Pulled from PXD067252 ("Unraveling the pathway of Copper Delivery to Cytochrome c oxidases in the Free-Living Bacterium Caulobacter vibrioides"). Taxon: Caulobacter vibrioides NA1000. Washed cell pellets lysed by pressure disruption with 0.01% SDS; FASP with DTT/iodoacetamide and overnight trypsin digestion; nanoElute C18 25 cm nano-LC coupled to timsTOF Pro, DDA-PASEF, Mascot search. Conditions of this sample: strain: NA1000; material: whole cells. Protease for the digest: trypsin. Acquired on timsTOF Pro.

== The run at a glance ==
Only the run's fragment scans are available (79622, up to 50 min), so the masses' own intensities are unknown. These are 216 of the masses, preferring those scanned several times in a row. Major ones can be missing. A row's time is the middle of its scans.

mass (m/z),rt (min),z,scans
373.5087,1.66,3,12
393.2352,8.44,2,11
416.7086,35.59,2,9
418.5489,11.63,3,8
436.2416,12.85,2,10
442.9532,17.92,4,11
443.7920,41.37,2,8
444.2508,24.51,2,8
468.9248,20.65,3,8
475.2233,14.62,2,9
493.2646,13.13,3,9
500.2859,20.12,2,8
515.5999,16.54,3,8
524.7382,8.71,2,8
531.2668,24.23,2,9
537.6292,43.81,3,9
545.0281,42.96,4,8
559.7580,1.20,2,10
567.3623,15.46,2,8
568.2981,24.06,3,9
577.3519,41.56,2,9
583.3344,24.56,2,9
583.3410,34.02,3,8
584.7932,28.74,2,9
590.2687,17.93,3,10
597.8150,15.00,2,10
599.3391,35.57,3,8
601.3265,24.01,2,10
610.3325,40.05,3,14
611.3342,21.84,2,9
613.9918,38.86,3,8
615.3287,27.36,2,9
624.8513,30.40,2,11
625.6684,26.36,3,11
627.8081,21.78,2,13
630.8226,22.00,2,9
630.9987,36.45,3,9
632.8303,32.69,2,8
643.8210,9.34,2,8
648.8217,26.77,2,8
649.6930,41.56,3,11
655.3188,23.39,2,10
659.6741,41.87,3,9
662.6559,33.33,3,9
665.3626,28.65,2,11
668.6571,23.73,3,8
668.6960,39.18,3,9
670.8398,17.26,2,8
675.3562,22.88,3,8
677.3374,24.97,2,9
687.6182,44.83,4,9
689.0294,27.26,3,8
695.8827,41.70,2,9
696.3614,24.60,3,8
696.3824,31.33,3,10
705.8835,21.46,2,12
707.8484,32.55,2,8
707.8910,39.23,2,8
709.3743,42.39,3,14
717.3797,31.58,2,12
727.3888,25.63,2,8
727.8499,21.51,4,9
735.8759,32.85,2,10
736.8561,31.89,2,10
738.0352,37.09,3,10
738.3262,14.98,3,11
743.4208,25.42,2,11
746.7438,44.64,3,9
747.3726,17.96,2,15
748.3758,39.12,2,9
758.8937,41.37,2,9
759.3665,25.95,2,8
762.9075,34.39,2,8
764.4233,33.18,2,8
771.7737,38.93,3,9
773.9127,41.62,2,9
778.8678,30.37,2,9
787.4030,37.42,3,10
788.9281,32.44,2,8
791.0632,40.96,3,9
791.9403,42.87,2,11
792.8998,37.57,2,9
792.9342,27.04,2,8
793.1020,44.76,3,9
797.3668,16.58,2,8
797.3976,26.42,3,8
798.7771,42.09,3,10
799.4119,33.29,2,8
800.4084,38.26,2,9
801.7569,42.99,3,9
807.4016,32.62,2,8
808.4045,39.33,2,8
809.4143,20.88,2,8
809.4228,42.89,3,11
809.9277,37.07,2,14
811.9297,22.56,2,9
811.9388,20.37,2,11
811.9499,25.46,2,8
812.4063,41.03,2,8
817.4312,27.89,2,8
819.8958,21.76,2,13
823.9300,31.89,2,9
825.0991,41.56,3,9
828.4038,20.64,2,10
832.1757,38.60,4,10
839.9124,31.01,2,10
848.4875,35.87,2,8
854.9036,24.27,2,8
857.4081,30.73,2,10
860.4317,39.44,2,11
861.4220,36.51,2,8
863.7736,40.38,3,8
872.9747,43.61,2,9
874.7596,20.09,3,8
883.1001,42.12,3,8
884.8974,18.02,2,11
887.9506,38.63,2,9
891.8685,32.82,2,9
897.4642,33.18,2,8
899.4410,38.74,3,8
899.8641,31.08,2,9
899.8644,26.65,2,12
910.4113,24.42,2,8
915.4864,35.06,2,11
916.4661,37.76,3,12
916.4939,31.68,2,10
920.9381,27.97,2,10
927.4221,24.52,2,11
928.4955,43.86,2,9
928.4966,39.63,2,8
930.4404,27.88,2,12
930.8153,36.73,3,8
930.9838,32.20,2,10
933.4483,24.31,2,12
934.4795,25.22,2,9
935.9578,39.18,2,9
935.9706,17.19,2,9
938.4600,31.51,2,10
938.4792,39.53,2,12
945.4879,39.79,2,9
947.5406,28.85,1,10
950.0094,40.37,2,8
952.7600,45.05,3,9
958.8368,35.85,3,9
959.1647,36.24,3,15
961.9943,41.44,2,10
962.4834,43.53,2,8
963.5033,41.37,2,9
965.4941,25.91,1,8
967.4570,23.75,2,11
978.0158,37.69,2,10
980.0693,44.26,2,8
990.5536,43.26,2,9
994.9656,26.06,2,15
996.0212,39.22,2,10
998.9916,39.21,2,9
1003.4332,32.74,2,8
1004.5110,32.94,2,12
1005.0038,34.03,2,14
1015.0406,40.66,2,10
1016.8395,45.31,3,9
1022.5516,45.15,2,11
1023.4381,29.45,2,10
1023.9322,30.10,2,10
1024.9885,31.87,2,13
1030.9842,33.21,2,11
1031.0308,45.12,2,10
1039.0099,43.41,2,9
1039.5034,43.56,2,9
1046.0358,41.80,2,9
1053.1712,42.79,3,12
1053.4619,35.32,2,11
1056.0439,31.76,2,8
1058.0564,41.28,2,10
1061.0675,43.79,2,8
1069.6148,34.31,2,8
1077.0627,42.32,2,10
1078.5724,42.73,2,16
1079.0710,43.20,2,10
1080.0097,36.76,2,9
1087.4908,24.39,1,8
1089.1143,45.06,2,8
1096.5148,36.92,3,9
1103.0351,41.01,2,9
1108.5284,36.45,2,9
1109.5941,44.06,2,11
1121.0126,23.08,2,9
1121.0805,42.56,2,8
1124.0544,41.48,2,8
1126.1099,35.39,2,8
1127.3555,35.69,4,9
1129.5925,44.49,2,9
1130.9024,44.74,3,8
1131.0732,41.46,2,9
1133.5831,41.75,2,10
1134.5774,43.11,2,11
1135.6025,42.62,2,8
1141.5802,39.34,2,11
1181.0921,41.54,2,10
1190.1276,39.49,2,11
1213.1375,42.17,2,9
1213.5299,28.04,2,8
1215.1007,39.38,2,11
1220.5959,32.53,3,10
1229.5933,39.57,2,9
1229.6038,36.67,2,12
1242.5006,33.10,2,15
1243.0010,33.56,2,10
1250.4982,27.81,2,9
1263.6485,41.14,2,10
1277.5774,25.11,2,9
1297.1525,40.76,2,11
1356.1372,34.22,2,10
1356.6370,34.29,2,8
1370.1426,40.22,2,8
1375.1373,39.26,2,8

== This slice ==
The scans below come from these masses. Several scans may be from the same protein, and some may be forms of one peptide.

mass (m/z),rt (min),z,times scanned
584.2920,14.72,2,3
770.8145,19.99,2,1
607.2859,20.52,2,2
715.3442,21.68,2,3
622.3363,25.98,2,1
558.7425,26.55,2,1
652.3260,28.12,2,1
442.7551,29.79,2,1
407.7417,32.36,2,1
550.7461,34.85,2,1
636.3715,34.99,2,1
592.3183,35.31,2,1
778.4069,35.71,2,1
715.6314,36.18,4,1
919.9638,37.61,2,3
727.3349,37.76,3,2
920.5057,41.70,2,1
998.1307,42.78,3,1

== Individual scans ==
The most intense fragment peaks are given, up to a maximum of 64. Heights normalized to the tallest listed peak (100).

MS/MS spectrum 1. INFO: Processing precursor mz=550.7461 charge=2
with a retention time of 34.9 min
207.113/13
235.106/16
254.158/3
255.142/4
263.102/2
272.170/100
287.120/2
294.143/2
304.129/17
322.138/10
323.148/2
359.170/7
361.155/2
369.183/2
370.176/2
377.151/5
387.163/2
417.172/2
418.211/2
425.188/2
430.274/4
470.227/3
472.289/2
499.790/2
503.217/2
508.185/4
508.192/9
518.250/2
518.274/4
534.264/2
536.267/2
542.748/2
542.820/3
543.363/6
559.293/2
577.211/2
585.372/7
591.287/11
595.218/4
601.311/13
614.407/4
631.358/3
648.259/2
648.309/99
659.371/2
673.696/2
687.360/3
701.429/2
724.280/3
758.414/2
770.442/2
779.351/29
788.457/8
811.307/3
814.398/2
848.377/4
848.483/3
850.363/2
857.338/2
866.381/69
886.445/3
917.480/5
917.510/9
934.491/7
Assignment: SFSMGGFDPR (firm, 99%)
Protein: Oxacillin resistance-associated protein fmtC (CCNA_02127, A0A0H3C9V2)
Fragment assignments: 207.11 [a2] | 235.11 [b2] | 254.16 [y2-H2O] | 255.14 [y2-NH3] | 263.10 [internal-FD] | 272.17 [y2] | 294.14 [a3] | 304.13 [b3-H2O] | 322.14 [b3] | 369.18 [y3-H2O] | 370.18 [y3-NH3] | 417.17 [internal-GFDP] | 534.26 [y4] | 591.29 [y5] | 648.31 [y6] | 779.35 [y7] | 811.31 [b8-H2O] | 848.38 [y8-H2O] | 866.38 [y8]

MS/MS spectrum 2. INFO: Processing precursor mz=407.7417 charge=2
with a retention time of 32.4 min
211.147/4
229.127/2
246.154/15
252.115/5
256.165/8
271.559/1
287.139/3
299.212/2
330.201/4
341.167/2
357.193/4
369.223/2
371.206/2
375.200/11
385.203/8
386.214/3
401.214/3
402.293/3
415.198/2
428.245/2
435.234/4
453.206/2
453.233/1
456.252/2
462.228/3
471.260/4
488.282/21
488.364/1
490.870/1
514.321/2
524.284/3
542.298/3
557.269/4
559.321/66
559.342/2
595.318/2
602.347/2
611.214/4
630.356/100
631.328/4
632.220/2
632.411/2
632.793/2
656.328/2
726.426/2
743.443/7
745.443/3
Assignment: ALAEAIAR (fair, 80%) or AIAEALAR (speculative, 20%)
Protein: GntR family transcriptional regulator (CCNA_00928, A0A0H3C4Y8)
Fragment assignments for the first candidate: 229.13 [y2-NH3] | 246.15 [y2] | 256.17 [b3] | 385.20 [b4] | 456.25 [b5] | 542.30 [y5-NH3] | 559.32 [y5] | 630.36 [y6] | 726.43 [y7-NH3] | 743.44 [y7]

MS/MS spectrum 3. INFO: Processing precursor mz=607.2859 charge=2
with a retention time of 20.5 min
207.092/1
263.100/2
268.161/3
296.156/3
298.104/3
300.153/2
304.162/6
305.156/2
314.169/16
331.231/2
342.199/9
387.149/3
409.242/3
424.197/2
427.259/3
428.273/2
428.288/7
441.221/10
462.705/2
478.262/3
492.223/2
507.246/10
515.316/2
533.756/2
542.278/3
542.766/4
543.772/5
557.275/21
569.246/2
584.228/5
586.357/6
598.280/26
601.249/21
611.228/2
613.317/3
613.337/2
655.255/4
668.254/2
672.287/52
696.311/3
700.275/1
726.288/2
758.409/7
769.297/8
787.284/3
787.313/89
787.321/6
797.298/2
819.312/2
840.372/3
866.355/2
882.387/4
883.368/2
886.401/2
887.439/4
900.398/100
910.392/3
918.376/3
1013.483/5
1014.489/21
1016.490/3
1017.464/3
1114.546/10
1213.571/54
Assignment: EAILDAC(+57.02)HER (tentative, 50%) or EAIIDAC(+57.02)HER (tentative, 50%)
Protein: Cation/multidrug efflux pump AcrB (acrB, A0A0H3CCS3)
Fragment assignments for the first candidate: 296.16 [b3-H2O] | 300.15 [internal-LDA] | 304.16 [y2] | 314.17 [b3] | 342.20 [internal-ILD] | 409.24 [b4-H2O] | 424.20 [y3-NH3] | 427.26 [b4] | 441.22 [y3] | 507.25 [y8 2+] | 533.76 [y9-H2O 2+] | 542.28 [b5] | 542.77 [y9 2+] | 584.23 [y4-NH3] | 598.28 [prec-H2O 2+] | 601.25 [y4] | 613.32 [b6] | 655.26 [y5-NH3] | 672.29 [y5] | 769.30 [y6-H2O] | 787.31 [y6] | 882.39 [y7-H2O] | 883.37 [y7-NH3] | 900.40 [y7] | 1013.48 [y8]
Another precursor seems to contribute: TPEEGDASPLAK (2+), giving 331.23 [y3] | 428.29 [y4] | 515.32 [y5] | 586.36 [y6] | 700.28 [b7] | 1016.49 [y10]

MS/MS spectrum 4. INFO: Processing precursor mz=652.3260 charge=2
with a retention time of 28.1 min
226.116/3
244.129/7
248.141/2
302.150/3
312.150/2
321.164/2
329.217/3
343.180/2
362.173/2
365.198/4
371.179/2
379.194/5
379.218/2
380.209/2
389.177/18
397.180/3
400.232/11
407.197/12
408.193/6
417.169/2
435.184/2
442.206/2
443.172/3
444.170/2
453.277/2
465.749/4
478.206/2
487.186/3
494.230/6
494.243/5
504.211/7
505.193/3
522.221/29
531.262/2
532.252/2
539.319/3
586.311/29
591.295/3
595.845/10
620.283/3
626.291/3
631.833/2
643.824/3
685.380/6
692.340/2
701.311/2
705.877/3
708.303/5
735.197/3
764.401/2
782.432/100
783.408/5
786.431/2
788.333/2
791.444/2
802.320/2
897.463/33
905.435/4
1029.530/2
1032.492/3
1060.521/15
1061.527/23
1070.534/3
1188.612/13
Assignment: DKYDPVWQPR (firm, 99%)
Protein: Oxacillin resistance-associated protein fmtC (CCNA_02127, A0A0H3C9V2)
Fragment assignments: 226.12 [b2-H2O] | 244.13 [b2] | 379.19 [a3] | 400.23 [y3] | 407.20 [b3] | 494.23 [a4] | 504.21 [b4-H2O] | 505.19 [b4-NH3] | 522.22 [b4] | 586.31 [y4] | 685.38 [y5] | 701.31 [b6-NH3] | 782.43 [y6] | 897.46 [y7] | 1032.49 [b8] | 1060.52 [y8] | 1188.61 [y9]

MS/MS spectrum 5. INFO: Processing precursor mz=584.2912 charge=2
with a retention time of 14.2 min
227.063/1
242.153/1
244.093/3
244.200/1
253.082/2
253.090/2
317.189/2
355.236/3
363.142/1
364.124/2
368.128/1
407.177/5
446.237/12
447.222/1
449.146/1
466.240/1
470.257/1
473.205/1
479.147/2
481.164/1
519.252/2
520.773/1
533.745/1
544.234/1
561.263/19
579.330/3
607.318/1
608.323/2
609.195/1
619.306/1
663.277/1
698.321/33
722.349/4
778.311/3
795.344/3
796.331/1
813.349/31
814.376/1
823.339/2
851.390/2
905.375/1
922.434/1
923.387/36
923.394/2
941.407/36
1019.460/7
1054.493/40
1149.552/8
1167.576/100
Assignment: ILQDHDEAAR (firm, 99%)
Protein: Oxacillin resistance-associated protein fmtC (CCNA_02127, A0A0H3C9V2)
Fragment assignments: 244.09 [internal-QD] | 317.19 [y3] | 355.24 [b3] | 407.18 [y7 2+] | 446.24 [y4] | 470.26 [b4] | 544.23 [y5-NH3] | 561.26 [y5] | 607.32 [b5] | 698.32 [y6] | 722.35 [b6] | 795.34 [y7-H2O] | 796.33 [y7-NH3] | 813.35 [y7] | 851.39 [b7] | 922.43 [b8] | 923.39 [y8-H2O] | 941.41 [y8] | 1054.49 [y9] | 1167.58 [prec]

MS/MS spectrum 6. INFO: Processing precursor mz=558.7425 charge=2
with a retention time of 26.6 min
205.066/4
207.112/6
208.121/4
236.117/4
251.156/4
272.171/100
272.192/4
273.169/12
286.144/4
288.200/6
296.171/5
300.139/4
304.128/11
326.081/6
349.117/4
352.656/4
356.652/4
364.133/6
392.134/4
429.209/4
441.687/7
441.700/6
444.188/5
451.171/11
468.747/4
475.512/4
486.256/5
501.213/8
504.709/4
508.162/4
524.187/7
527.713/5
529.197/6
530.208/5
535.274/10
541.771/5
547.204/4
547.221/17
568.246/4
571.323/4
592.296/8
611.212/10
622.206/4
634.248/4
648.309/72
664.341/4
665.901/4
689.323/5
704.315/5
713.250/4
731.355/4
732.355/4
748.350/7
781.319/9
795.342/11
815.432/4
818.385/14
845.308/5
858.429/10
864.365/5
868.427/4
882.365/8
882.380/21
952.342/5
Relative to scan 1, the neutral mass is about 15.99 Da heavier. The peaks in common include that scan's y2 and y6. Moved by the same mass: scan 1's y7 to 795.34, y8 to 882.38.
Assignment: SFSM(+15.99)GGFDPR (good, 90%)
Protein: Oxacillin resistance-associated protein fmtC (CCNA_02127, A0A0H3C9V2)
Fragment assignments: 207.11 [a2] | 272.17 [y2] | 304.13 [b3-H2O] | 349.12 [internal-SM(+15.99)GG] | 441.69 [y8 2+] | 451.17 [b4-H2O] | 648.31 [y6] | 795.34 [y7] | 845.31 [b8] | 864.37 [y8-H2O] | 882.38 [y8]

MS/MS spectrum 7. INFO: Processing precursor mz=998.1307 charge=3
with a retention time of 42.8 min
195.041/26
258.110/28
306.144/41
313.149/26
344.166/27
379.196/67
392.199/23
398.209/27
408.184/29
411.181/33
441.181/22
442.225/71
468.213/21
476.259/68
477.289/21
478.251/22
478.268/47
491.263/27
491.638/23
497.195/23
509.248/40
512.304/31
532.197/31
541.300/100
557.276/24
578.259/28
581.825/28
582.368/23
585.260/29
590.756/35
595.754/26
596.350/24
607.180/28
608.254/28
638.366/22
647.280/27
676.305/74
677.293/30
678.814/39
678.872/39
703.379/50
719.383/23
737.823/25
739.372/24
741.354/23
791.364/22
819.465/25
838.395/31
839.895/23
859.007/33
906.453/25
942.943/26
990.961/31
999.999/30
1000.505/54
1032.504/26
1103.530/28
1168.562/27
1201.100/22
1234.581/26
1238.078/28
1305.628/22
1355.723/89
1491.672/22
Assignment: QM(+15.99)TVEADLNNGAQLGEAMADVDNLPTMK (good, 90%)
Protein: Cation/multidrug efflux pump AcrB (acrB, A0A0H3CCS3)
Fragment assignments: 313.15 [b3-CH4SO] | 379.20 [y3] | 476.26 [y4] | 676.31 [b6] | 703.38 [y6] | 737.82 [y14-NH3 2+] | 1032.50 [y9] | 1103.53 [y10] | 1234.58 [y11] | 1305.63 [y12] | 1491.67 [y14]

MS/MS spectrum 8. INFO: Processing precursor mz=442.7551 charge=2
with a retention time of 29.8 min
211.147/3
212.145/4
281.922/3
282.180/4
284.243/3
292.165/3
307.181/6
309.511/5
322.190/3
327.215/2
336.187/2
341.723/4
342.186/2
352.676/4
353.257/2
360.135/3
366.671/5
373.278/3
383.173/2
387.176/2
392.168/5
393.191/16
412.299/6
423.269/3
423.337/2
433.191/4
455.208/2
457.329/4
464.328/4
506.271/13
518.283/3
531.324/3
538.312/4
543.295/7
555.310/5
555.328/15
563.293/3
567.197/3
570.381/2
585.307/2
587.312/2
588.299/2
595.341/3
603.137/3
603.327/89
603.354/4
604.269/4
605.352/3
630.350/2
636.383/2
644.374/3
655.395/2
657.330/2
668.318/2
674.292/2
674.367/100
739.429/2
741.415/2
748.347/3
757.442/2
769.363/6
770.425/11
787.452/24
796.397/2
Assignment: PLAPIMSR (firm, 99%)
Protein: Oxacillin resistance-associated protein fmtC (CCNA_02127, A0A0H3C9V2)
Fragment assignments: 211.15 [b2] | 282.18 [b3] | 342.19 [internal-PIM] | 393.19 [y3] | 506.27 [y4] | 585.31 [y5-H2O] | 603.33 [y5] | 605.35 [b6-H2O] | 657.33 [y6-NH3] | 674.37 [y6] | 770.43 [y7-NH3] | 787.45 [y7]

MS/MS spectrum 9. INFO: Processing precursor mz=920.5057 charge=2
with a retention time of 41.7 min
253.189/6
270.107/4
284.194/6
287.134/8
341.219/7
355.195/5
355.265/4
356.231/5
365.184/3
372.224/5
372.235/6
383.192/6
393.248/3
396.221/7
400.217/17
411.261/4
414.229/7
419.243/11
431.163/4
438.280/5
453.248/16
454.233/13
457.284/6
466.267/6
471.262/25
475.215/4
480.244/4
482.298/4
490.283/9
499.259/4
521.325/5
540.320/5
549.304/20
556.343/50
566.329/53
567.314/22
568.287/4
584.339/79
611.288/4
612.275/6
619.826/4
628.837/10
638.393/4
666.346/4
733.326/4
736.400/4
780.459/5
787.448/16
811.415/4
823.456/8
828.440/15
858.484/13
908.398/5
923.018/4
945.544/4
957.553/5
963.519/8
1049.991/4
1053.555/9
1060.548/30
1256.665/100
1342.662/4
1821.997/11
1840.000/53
Assignment: ALTQGLPVDSAPVTAIMR (firm, 99%)
Protein: HTH-type transcriptional regulator SkgA (skgA, B8H172)
Fragment assignments: 287.13 [internal-TQG] | 355.20 [internal-SAPV] | 396.22 [b4-H2O] | 400.22 [internal-LTQG] | 419.24 [y3] | 453.25 [b5-H2O] | 454.23 [b5-NH3] | 482.30 [internal-PVTAI] | 490.28 [y4] | 556.34 [a6] | 566.33 [b6-H2O] | 567.31 [b6-NH3] | 584.34 [b6] | 619.83 [y12-H2O 2+] | 628.84 [y12 2+] | 780.46 [b8] | 787.45 [y7] | 828.44 [y16 2+] | 858.48 [y8] | 1053.56 [b11] | 1060.55 [y10] | 1256.67 [y12] | 1840.00 [prec]

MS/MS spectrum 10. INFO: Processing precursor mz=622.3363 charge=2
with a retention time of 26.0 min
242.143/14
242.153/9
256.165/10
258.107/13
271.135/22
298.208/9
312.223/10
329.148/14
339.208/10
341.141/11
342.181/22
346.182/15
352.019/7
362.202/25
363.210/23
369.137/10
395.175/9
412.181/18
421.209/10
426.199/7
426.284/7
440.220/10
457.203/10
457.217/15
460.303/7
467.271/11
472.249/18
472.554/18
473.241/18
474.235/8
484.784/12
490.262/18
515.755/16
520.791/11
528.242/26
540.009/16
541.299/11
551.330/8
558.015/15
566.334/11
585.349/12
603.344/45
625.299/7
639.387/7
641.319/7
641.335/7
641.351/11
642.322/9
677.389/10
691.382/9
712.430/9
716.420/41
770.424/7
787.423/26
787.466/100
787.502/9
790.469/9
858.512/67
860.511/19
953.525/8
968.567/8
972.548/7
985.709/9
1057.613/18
Assignment: DAAQAALLQSQK (firm, 99%)
Protein: histidine kinase (CCNA_02967, A0A0H3CBZ2)
Fragment assignments: 256.17 [internal-AAL] | 258.11 [b3] | 362.20 [y3] | 369.14 [b4-NH3] | 457.20 [b5] | 472.25 [y4-H2O] | 473.24 [y4-NH3] | 484.78 [y9-H2O 2+] | 490.26 [y4] | 520.79 [y10-NH3 2+] | 528.24 [b6] | 603.34 [y5] | 641.32 [b7] | 716.42 [y6] | 787.47 [y7] | 858.51 [y8] | 1057.61 [y10]

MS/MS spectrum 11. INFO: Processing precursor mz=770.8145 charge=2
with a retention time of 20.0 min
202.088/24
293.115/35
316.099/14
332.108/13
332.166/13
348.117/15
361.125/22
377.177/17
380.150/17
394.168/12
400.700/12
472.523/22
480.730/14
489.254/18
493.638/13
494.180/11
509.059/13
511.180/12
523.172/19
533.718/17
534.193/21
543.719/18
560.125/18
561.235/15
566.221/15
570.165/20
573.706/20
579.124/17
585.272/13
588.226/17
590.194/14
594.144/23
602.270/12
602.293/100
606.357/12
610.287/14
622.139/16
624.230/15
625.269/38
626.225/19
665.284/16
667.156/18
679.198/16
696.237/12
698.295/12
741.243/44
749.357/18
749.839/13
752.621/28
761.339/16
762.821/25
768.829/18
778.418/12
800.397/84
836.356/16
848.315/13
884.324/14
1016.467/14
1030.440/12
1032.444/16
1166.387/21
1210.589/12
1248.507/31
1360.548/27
Assignment: YESMDDPTPQSDR (firm, 99%)
Protein: Sorbitol dehydrogenase (CCNA_02929, A0A0H3CDG6)
Fragment assignments: 293.12 [b2] | 377.18 [y3] | 380.15 [b3] | 400.70 [y7 2+] | 511.18 [b4] | 585.27 [y5-NH3] | 602.29 [y5] | 741.24 [b6] | 800.40 [y7] | 1030.44 [y9] | 1248.51 [y11] | 1360.55 [y12-NH3]

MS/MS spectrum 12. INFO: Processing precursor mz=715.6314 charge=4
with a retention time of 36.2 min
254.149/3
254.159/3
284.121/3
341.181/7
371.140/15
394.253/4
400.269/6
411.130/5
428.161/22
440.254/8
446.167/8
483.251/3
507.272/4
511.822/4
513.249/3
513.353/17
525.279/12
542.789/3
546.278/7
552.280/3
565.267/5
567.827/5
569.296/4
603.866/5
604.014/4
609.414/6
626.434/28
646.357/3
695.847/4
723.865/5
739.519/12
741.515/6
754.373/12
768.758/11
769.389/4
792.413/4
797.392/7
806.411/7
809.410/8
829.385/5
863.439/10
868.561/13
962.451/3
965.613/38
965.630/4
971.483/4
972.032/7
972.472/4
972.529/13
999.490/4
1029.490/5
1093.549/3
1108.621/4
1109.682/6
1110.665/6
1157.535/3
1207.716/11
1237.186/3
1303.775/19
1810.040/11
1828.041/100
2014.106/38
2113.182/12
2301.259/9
Assignment: EMQGLSTVADPRPSSPPSGPEILIRPK (firm, 99%)
Protein: Cation/multidrug efflux pump AcrB (acrB, A0A0H3CCS3)
Fragment assignments: 371.14 [b3-H2O] | 400.27 [y3] | 428.16 [b4-H2O] | 446.17 [b4] | 511.82 [y9 2+] | 513.35 [y4] | 525.28 [internal-PRPSS] | 603.87 [y11 2+] | 609.41 [y5-NH3] | 626.43 [y5] | 739.52 [y6] | 829.39 [b8-NH3] | 868.56 [y7] | 965.61 [y8] | 972.03 [y18 2+] | 972.53 [y18 2+ isotope] | 1109.68 [y10] | 1303.78 [y12] | 1810.04 [y17-H2O] | 1828.04 [y17] | 2014.11 [y19] | 2113.18 [y20] | 2301.26 [y22]
Another precursor seems to contribute: EYVGHGHTVIVQSGAGLGAGYADDVYVK (4+), giving 809.41 [y7] | 972.47 [y8] | 1029.49 [y9] | 1093.55 [b10]

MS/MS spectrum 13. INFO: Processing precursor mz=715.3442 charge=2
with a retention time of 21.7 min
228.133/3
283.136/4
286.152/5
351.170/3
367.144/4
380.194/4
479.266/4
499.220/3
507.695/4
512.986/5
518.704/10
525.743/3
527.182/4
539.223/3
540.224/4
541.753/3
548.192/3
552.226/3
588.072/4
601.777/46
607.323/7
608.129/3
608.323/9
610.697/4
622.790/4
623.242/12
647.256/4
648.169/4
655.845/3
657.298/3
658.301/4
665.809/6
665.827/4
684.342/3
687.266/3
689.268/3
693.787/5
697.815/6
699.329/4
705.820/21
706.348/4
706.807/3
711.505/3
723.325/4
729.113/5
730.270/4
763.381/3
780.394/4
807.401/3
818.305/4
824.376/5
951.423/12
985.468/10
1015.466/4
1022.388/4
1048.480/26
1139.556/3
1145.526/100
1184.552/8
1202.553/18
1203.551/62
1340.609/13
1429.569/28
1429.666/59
Assignment: VQGPPGATVADM(+15.99)DR (firm, 99%)
Protein: Cation/multidrug efflux pump AcrB (acrB, A0A0H3CCS3)
Fragment assignments: 228.13 [b2] | 380.19 [internal-QGPP] | 479.27 [b5] | 601.78 [y12 2+] | 607.32 [b7] | 623.24 [y5] | 657.30 [y13-NH3 2+] | 665.81 [y13 2+] | 706.35 [prec-H2O 2+] | 951.42 [y9] | 1048.48 [y10] | 1145.53 [y11] | 1184.55 [y12-H2O] | 1202.55 [y12]

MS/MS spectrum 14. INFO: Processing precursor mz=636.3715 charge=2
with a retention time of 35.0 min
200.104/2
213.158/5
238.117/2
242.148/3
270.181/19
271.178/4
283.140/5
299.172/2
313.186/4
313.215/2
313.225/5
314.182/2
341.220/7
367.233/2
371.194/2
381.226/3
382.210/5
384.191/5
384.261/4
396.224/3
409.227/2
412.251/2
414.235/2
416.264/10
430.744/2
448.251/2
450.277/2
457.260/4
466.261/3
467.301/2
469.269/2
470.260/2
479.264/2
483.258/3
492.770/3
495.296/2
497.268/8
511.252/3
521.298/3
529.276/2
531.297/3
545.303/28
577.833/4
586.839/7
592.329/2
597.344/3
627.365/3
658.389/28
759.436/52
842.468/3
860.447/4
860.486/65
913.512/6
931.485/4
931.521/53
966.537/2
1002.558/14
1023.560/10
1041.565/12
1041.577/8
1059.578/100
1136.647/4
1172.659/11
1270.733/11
Assignment: VLGAATTIEQLR (firm, 99%)
Protein: Cation/multidrug efflux pump AcrB (acrB, A0A0H3CCS3)
Fragment assignments: 200.10 [internal-GAA] | 213.16 [b2] | 242.15 [internal-QL] | 270.18 [b3] | 271.18 [y2-NH3] | 313.19 [internal-LGAA] | 313.23 [a4] | 341.22 [b4] | 371.19 [internal-IEQ] | 384.26 [a5] | 412.25 [b5] | 416.26 [y3] | 430.74 [y7 2+] | 457.26 [y8-H2O 2+] | 466.26 [y8 2+] | 492.77 [y9-H2O 2+] | 495.30 [b6-H2O] | 521.30 [y10-H2O 2+] | 545.30 [y4] | 577.83 [y11-H2O 2+] | 586.84 [y11 2+] | 627.37 [prec-H2O 2+] | 658.39 [y5] | 759.44 [y6] | 842.47 [y7-H2O] | 860.49 [y7] | 913.51 [y8-H2O] | 931.52 [y8] | 966.54 [b10-H2O] | 1002.56 [y9] | 1041.57 [y10-H2O] | 1059.58 [y10] | 1172.66 [y11]

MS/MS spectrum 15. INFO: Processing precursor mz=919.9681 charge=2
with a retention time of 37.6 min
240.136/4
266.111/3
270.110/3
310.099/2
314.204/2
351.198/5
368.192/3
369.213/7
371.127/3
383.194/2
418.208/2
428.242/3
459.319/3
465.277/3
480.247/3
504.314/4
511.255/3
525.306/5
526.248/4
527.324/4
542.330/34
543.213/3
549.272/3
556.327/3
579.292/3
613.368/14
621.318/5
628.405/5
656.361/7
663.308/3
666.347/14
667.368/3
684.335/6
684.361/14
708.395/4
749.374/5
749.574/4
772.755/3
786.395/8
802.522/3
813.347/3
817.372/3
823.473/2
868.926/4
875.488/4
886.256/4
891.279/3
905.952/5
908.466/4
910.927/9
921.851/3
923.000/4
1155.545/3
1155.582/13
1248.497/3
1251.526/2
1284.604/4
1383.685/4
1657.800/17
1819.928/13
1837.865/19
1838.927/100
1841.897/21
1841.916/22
Assignment: GPLTSVEPSGDWAPGLQK (good, 90%)
Protein: GntR family transcriptional regulator (CCNA_00928, A0A0H3C4Y8)
Fragment assignments: 351.20 [b4-H2O] | 369.21 [b4] | 525.31 [y5-NH3] | 542.33 [y5] | 613.37 [y6] | 656.36 [a7] | 666.35 [b7-H2O] | 684.36 [b7] | 786.40 [y15 2+] | 1155.58 [y11] | 1284.60 [y12] | 1383.69 [y13] | 1838.93 [prec]

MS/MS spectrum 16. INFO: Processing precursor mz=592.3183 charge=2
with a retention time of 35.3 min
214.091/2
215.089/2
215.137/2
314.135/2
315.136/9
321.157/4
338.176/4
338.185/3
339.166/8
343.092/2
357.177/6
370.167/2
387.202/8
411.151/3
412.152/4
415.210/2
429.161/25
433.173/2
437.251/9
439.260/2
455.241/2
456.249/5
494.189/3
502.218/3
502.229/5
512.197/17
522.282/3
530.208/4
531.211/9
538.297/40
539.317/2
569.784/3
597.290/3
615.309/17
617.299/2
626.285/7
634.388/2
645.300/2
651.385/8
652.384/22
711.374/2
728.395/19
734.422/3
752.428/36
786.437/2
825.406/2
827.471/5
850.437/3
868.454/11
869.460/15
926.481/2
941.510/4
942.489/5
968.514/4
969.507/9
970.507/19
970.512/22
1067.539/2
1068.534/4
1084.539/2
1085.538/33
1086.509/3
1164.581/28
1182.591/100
Assignment: EINVIIDPDR (good, 90%)
Protein: Cation/multidrug efflux pump AcrB (acrB, A0A0H3CCS3)
Fragment assignments: 215.14 [a2] | 339.17 [b3-H2O] | 357.18 [b3] | 370.17 [y3-NH3] | 387.20 [y3] | 456.25 [b4] | 502.23 [y4] | 615.31 [y5] | 711.37 [y6-NH3] | 728.40 [y6] | 827.47 [y7] | 941.51 [y8]

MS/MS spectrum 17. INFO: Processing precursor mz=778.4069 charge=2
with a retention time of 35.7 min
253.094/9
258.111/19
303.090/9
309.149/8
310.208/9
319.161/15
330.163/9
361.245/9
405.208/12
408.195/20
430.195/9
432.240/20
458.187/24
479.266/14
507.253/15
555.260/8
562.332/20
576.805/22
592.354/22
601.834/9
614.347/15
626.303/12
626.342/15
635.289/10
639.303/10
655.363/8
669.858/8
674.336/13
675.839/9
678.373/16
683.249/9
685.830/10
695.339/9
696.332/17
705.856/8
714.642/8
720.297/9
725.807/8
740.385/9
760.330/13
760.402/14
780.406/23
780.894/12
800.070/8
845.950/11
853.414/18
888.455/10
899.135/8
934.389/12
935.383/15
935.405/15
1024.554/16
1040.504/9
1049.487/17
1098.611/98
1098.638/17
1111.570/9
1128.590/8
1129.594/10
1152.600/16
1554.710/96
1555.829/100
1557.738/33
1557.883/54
Assignment: AEGAEPSANLALLGDK (good, 90%)
Protein: Oxacillin resistance-associated protein fmtC (CCNA_02127, A0A0H3C9V2)
Fragment assignments: 258.11 [b3] | 319.16 [y3] | 430.20 [a5] | 432.24 [y4] | 458.19 [b5] | 669.86 [y14-NH3 2+] | 678.37 [y14 2+] | 1098.61 [y11]

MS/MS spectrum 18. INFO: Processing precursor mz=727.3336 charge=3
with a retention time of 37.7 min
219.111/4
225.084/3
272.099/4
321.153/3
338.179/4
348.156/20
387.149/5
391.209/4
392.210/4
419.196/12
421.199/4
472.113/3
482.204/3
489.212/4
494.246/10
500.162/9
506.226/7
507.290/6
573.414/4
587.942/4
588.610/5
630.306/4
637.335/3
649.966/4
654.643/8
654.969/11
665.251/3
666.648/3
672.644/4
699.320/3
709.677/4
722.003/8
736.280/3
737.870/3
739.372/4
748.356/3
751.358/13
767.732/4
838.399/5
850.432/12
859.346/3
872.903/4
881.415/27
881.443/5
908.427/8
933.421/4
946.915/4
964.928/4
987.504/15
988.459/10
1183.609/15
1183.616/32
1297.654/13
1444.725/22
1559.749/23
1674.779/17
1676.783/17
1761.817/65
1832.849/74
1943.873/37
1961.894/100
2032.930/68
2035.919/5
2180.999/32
Assignment: FAEASDDFNPVHVDEAFAAK (firm, 99%)
Protein: 3-hydroxybutyryl-CoA dehydratase (CCNA_03613, A0A0H3CC15)
Fragment assignments: 219.11 [b2] | 348.16 [b3] | 419.20 [b4] | 494.25 [y9 2+] | 506.23 [b5] | 507.29 [y5] | 736.28 [b7] | 751.36 [y7] | 850.43 [y8] | 872.90 [y16-NH3 2+] | 881.42 [y16 2+] | 1183.61 [y11] | 1297.65 [y12] | 1444.73 [y13] | 1559.75 [y14] | 1674.78 [y15] | 1761.82 [y16] | 1832.85 [y17] | 1943.87 [y18-H2O] | 1961.89 [y18] | 2032.93 [y19]

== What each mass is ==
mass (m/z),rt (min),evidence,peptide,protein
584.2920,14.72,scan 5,ILQDHDEAAR,Oxacillin resistance-associated protein fmtC (A0A0H3C9V2)
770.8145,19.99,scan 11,YESMDDPTPQSDR,Sorbitol dehydrogenase (A0A0H3CDG6)
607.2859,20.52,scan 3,EAILDAC(+57.02)HER (I or L uncertain),acrB
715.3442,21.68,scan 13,VQGPPGATVADM(+15.99)DR,acrB
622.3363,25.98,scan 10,DAAQAALLQSQK,histidine kinase (A0A0H3CBZ2)
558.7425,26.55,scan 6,SFSM(+15.99)GGFDPR,Oxacillin resistance-associated protein fmtC (A0A0H3C9V2)
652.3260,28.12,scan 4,DKYDPVWQPR,Oxacillin resistance-associated protein fmtC (A0A0H3C9V2)
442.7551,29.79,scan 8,PLAPIMSR,Oxacillin resistance-associated protein fmtC (A0A0H3C9V2)
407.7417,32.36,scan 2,ALAEAIAR (I or L uncertain),GntR family transcriptional regulator (A0A0H3C4Y8)
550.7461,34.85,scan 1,SFSMGGFDPR,Oxacillin resistance-associated protein fmtC (A0A0H3C9V2)
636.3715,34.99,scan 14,VLGAATTIEQLR,acrB
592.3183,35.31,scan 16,EINVIIDPDR,acrB
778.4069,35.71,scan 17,AEGAEPSANLALLGDK,Oxacillin resistance-associated protein fmtC (A0A0H3C9V2)
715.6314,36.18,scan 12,EMQGLSTVADPRPSSPPSGPEILIRPK,acrB
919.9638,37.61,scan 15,GPLTSVEPSGDWAPGLQK,GntR family transcriptional regulator (A0A0H3C4Y8)
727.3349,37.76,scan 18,FAEASDDFNPVHVDEAFAAK,3-hydroxybutyryl-CoA dehydratase (A0A0H3CC15)
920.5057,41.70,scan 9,ALTQGLPVDSAPVTAIMR,skgA
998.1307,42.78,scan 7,QM(+15.99)TVEADLNNGAQLGEAMADVDNLPTMK,acrB

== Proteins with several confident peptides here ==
- Scans 1, 4, 5, 6, 8 and 17: 5 peptides of Oxacillin resistance-associated protein fmtC (CCNA_02127, A0A0H3C9V2). These scans cover residues 171-180, 227-242, 384-393, 473-480 and 503-512 of its 553 residues.
- Scans 2 and 15: 2 peptides of GntR family transcriptional regulator (CCNA_00928, A0A0H3C4Y8). These scans cover residues 3-20 and 194-201 of its 224 residues.
- Scans 3, 7, 12, 13, 14 and 16: 6 peptides of Cation/multidrug efflux pump AcrB (acrB, A0A0H3CCS3). These scans cover residues 197-206, 244-255, 567-580, 687-713, 808-835 and 947-956 of its 1041 residues.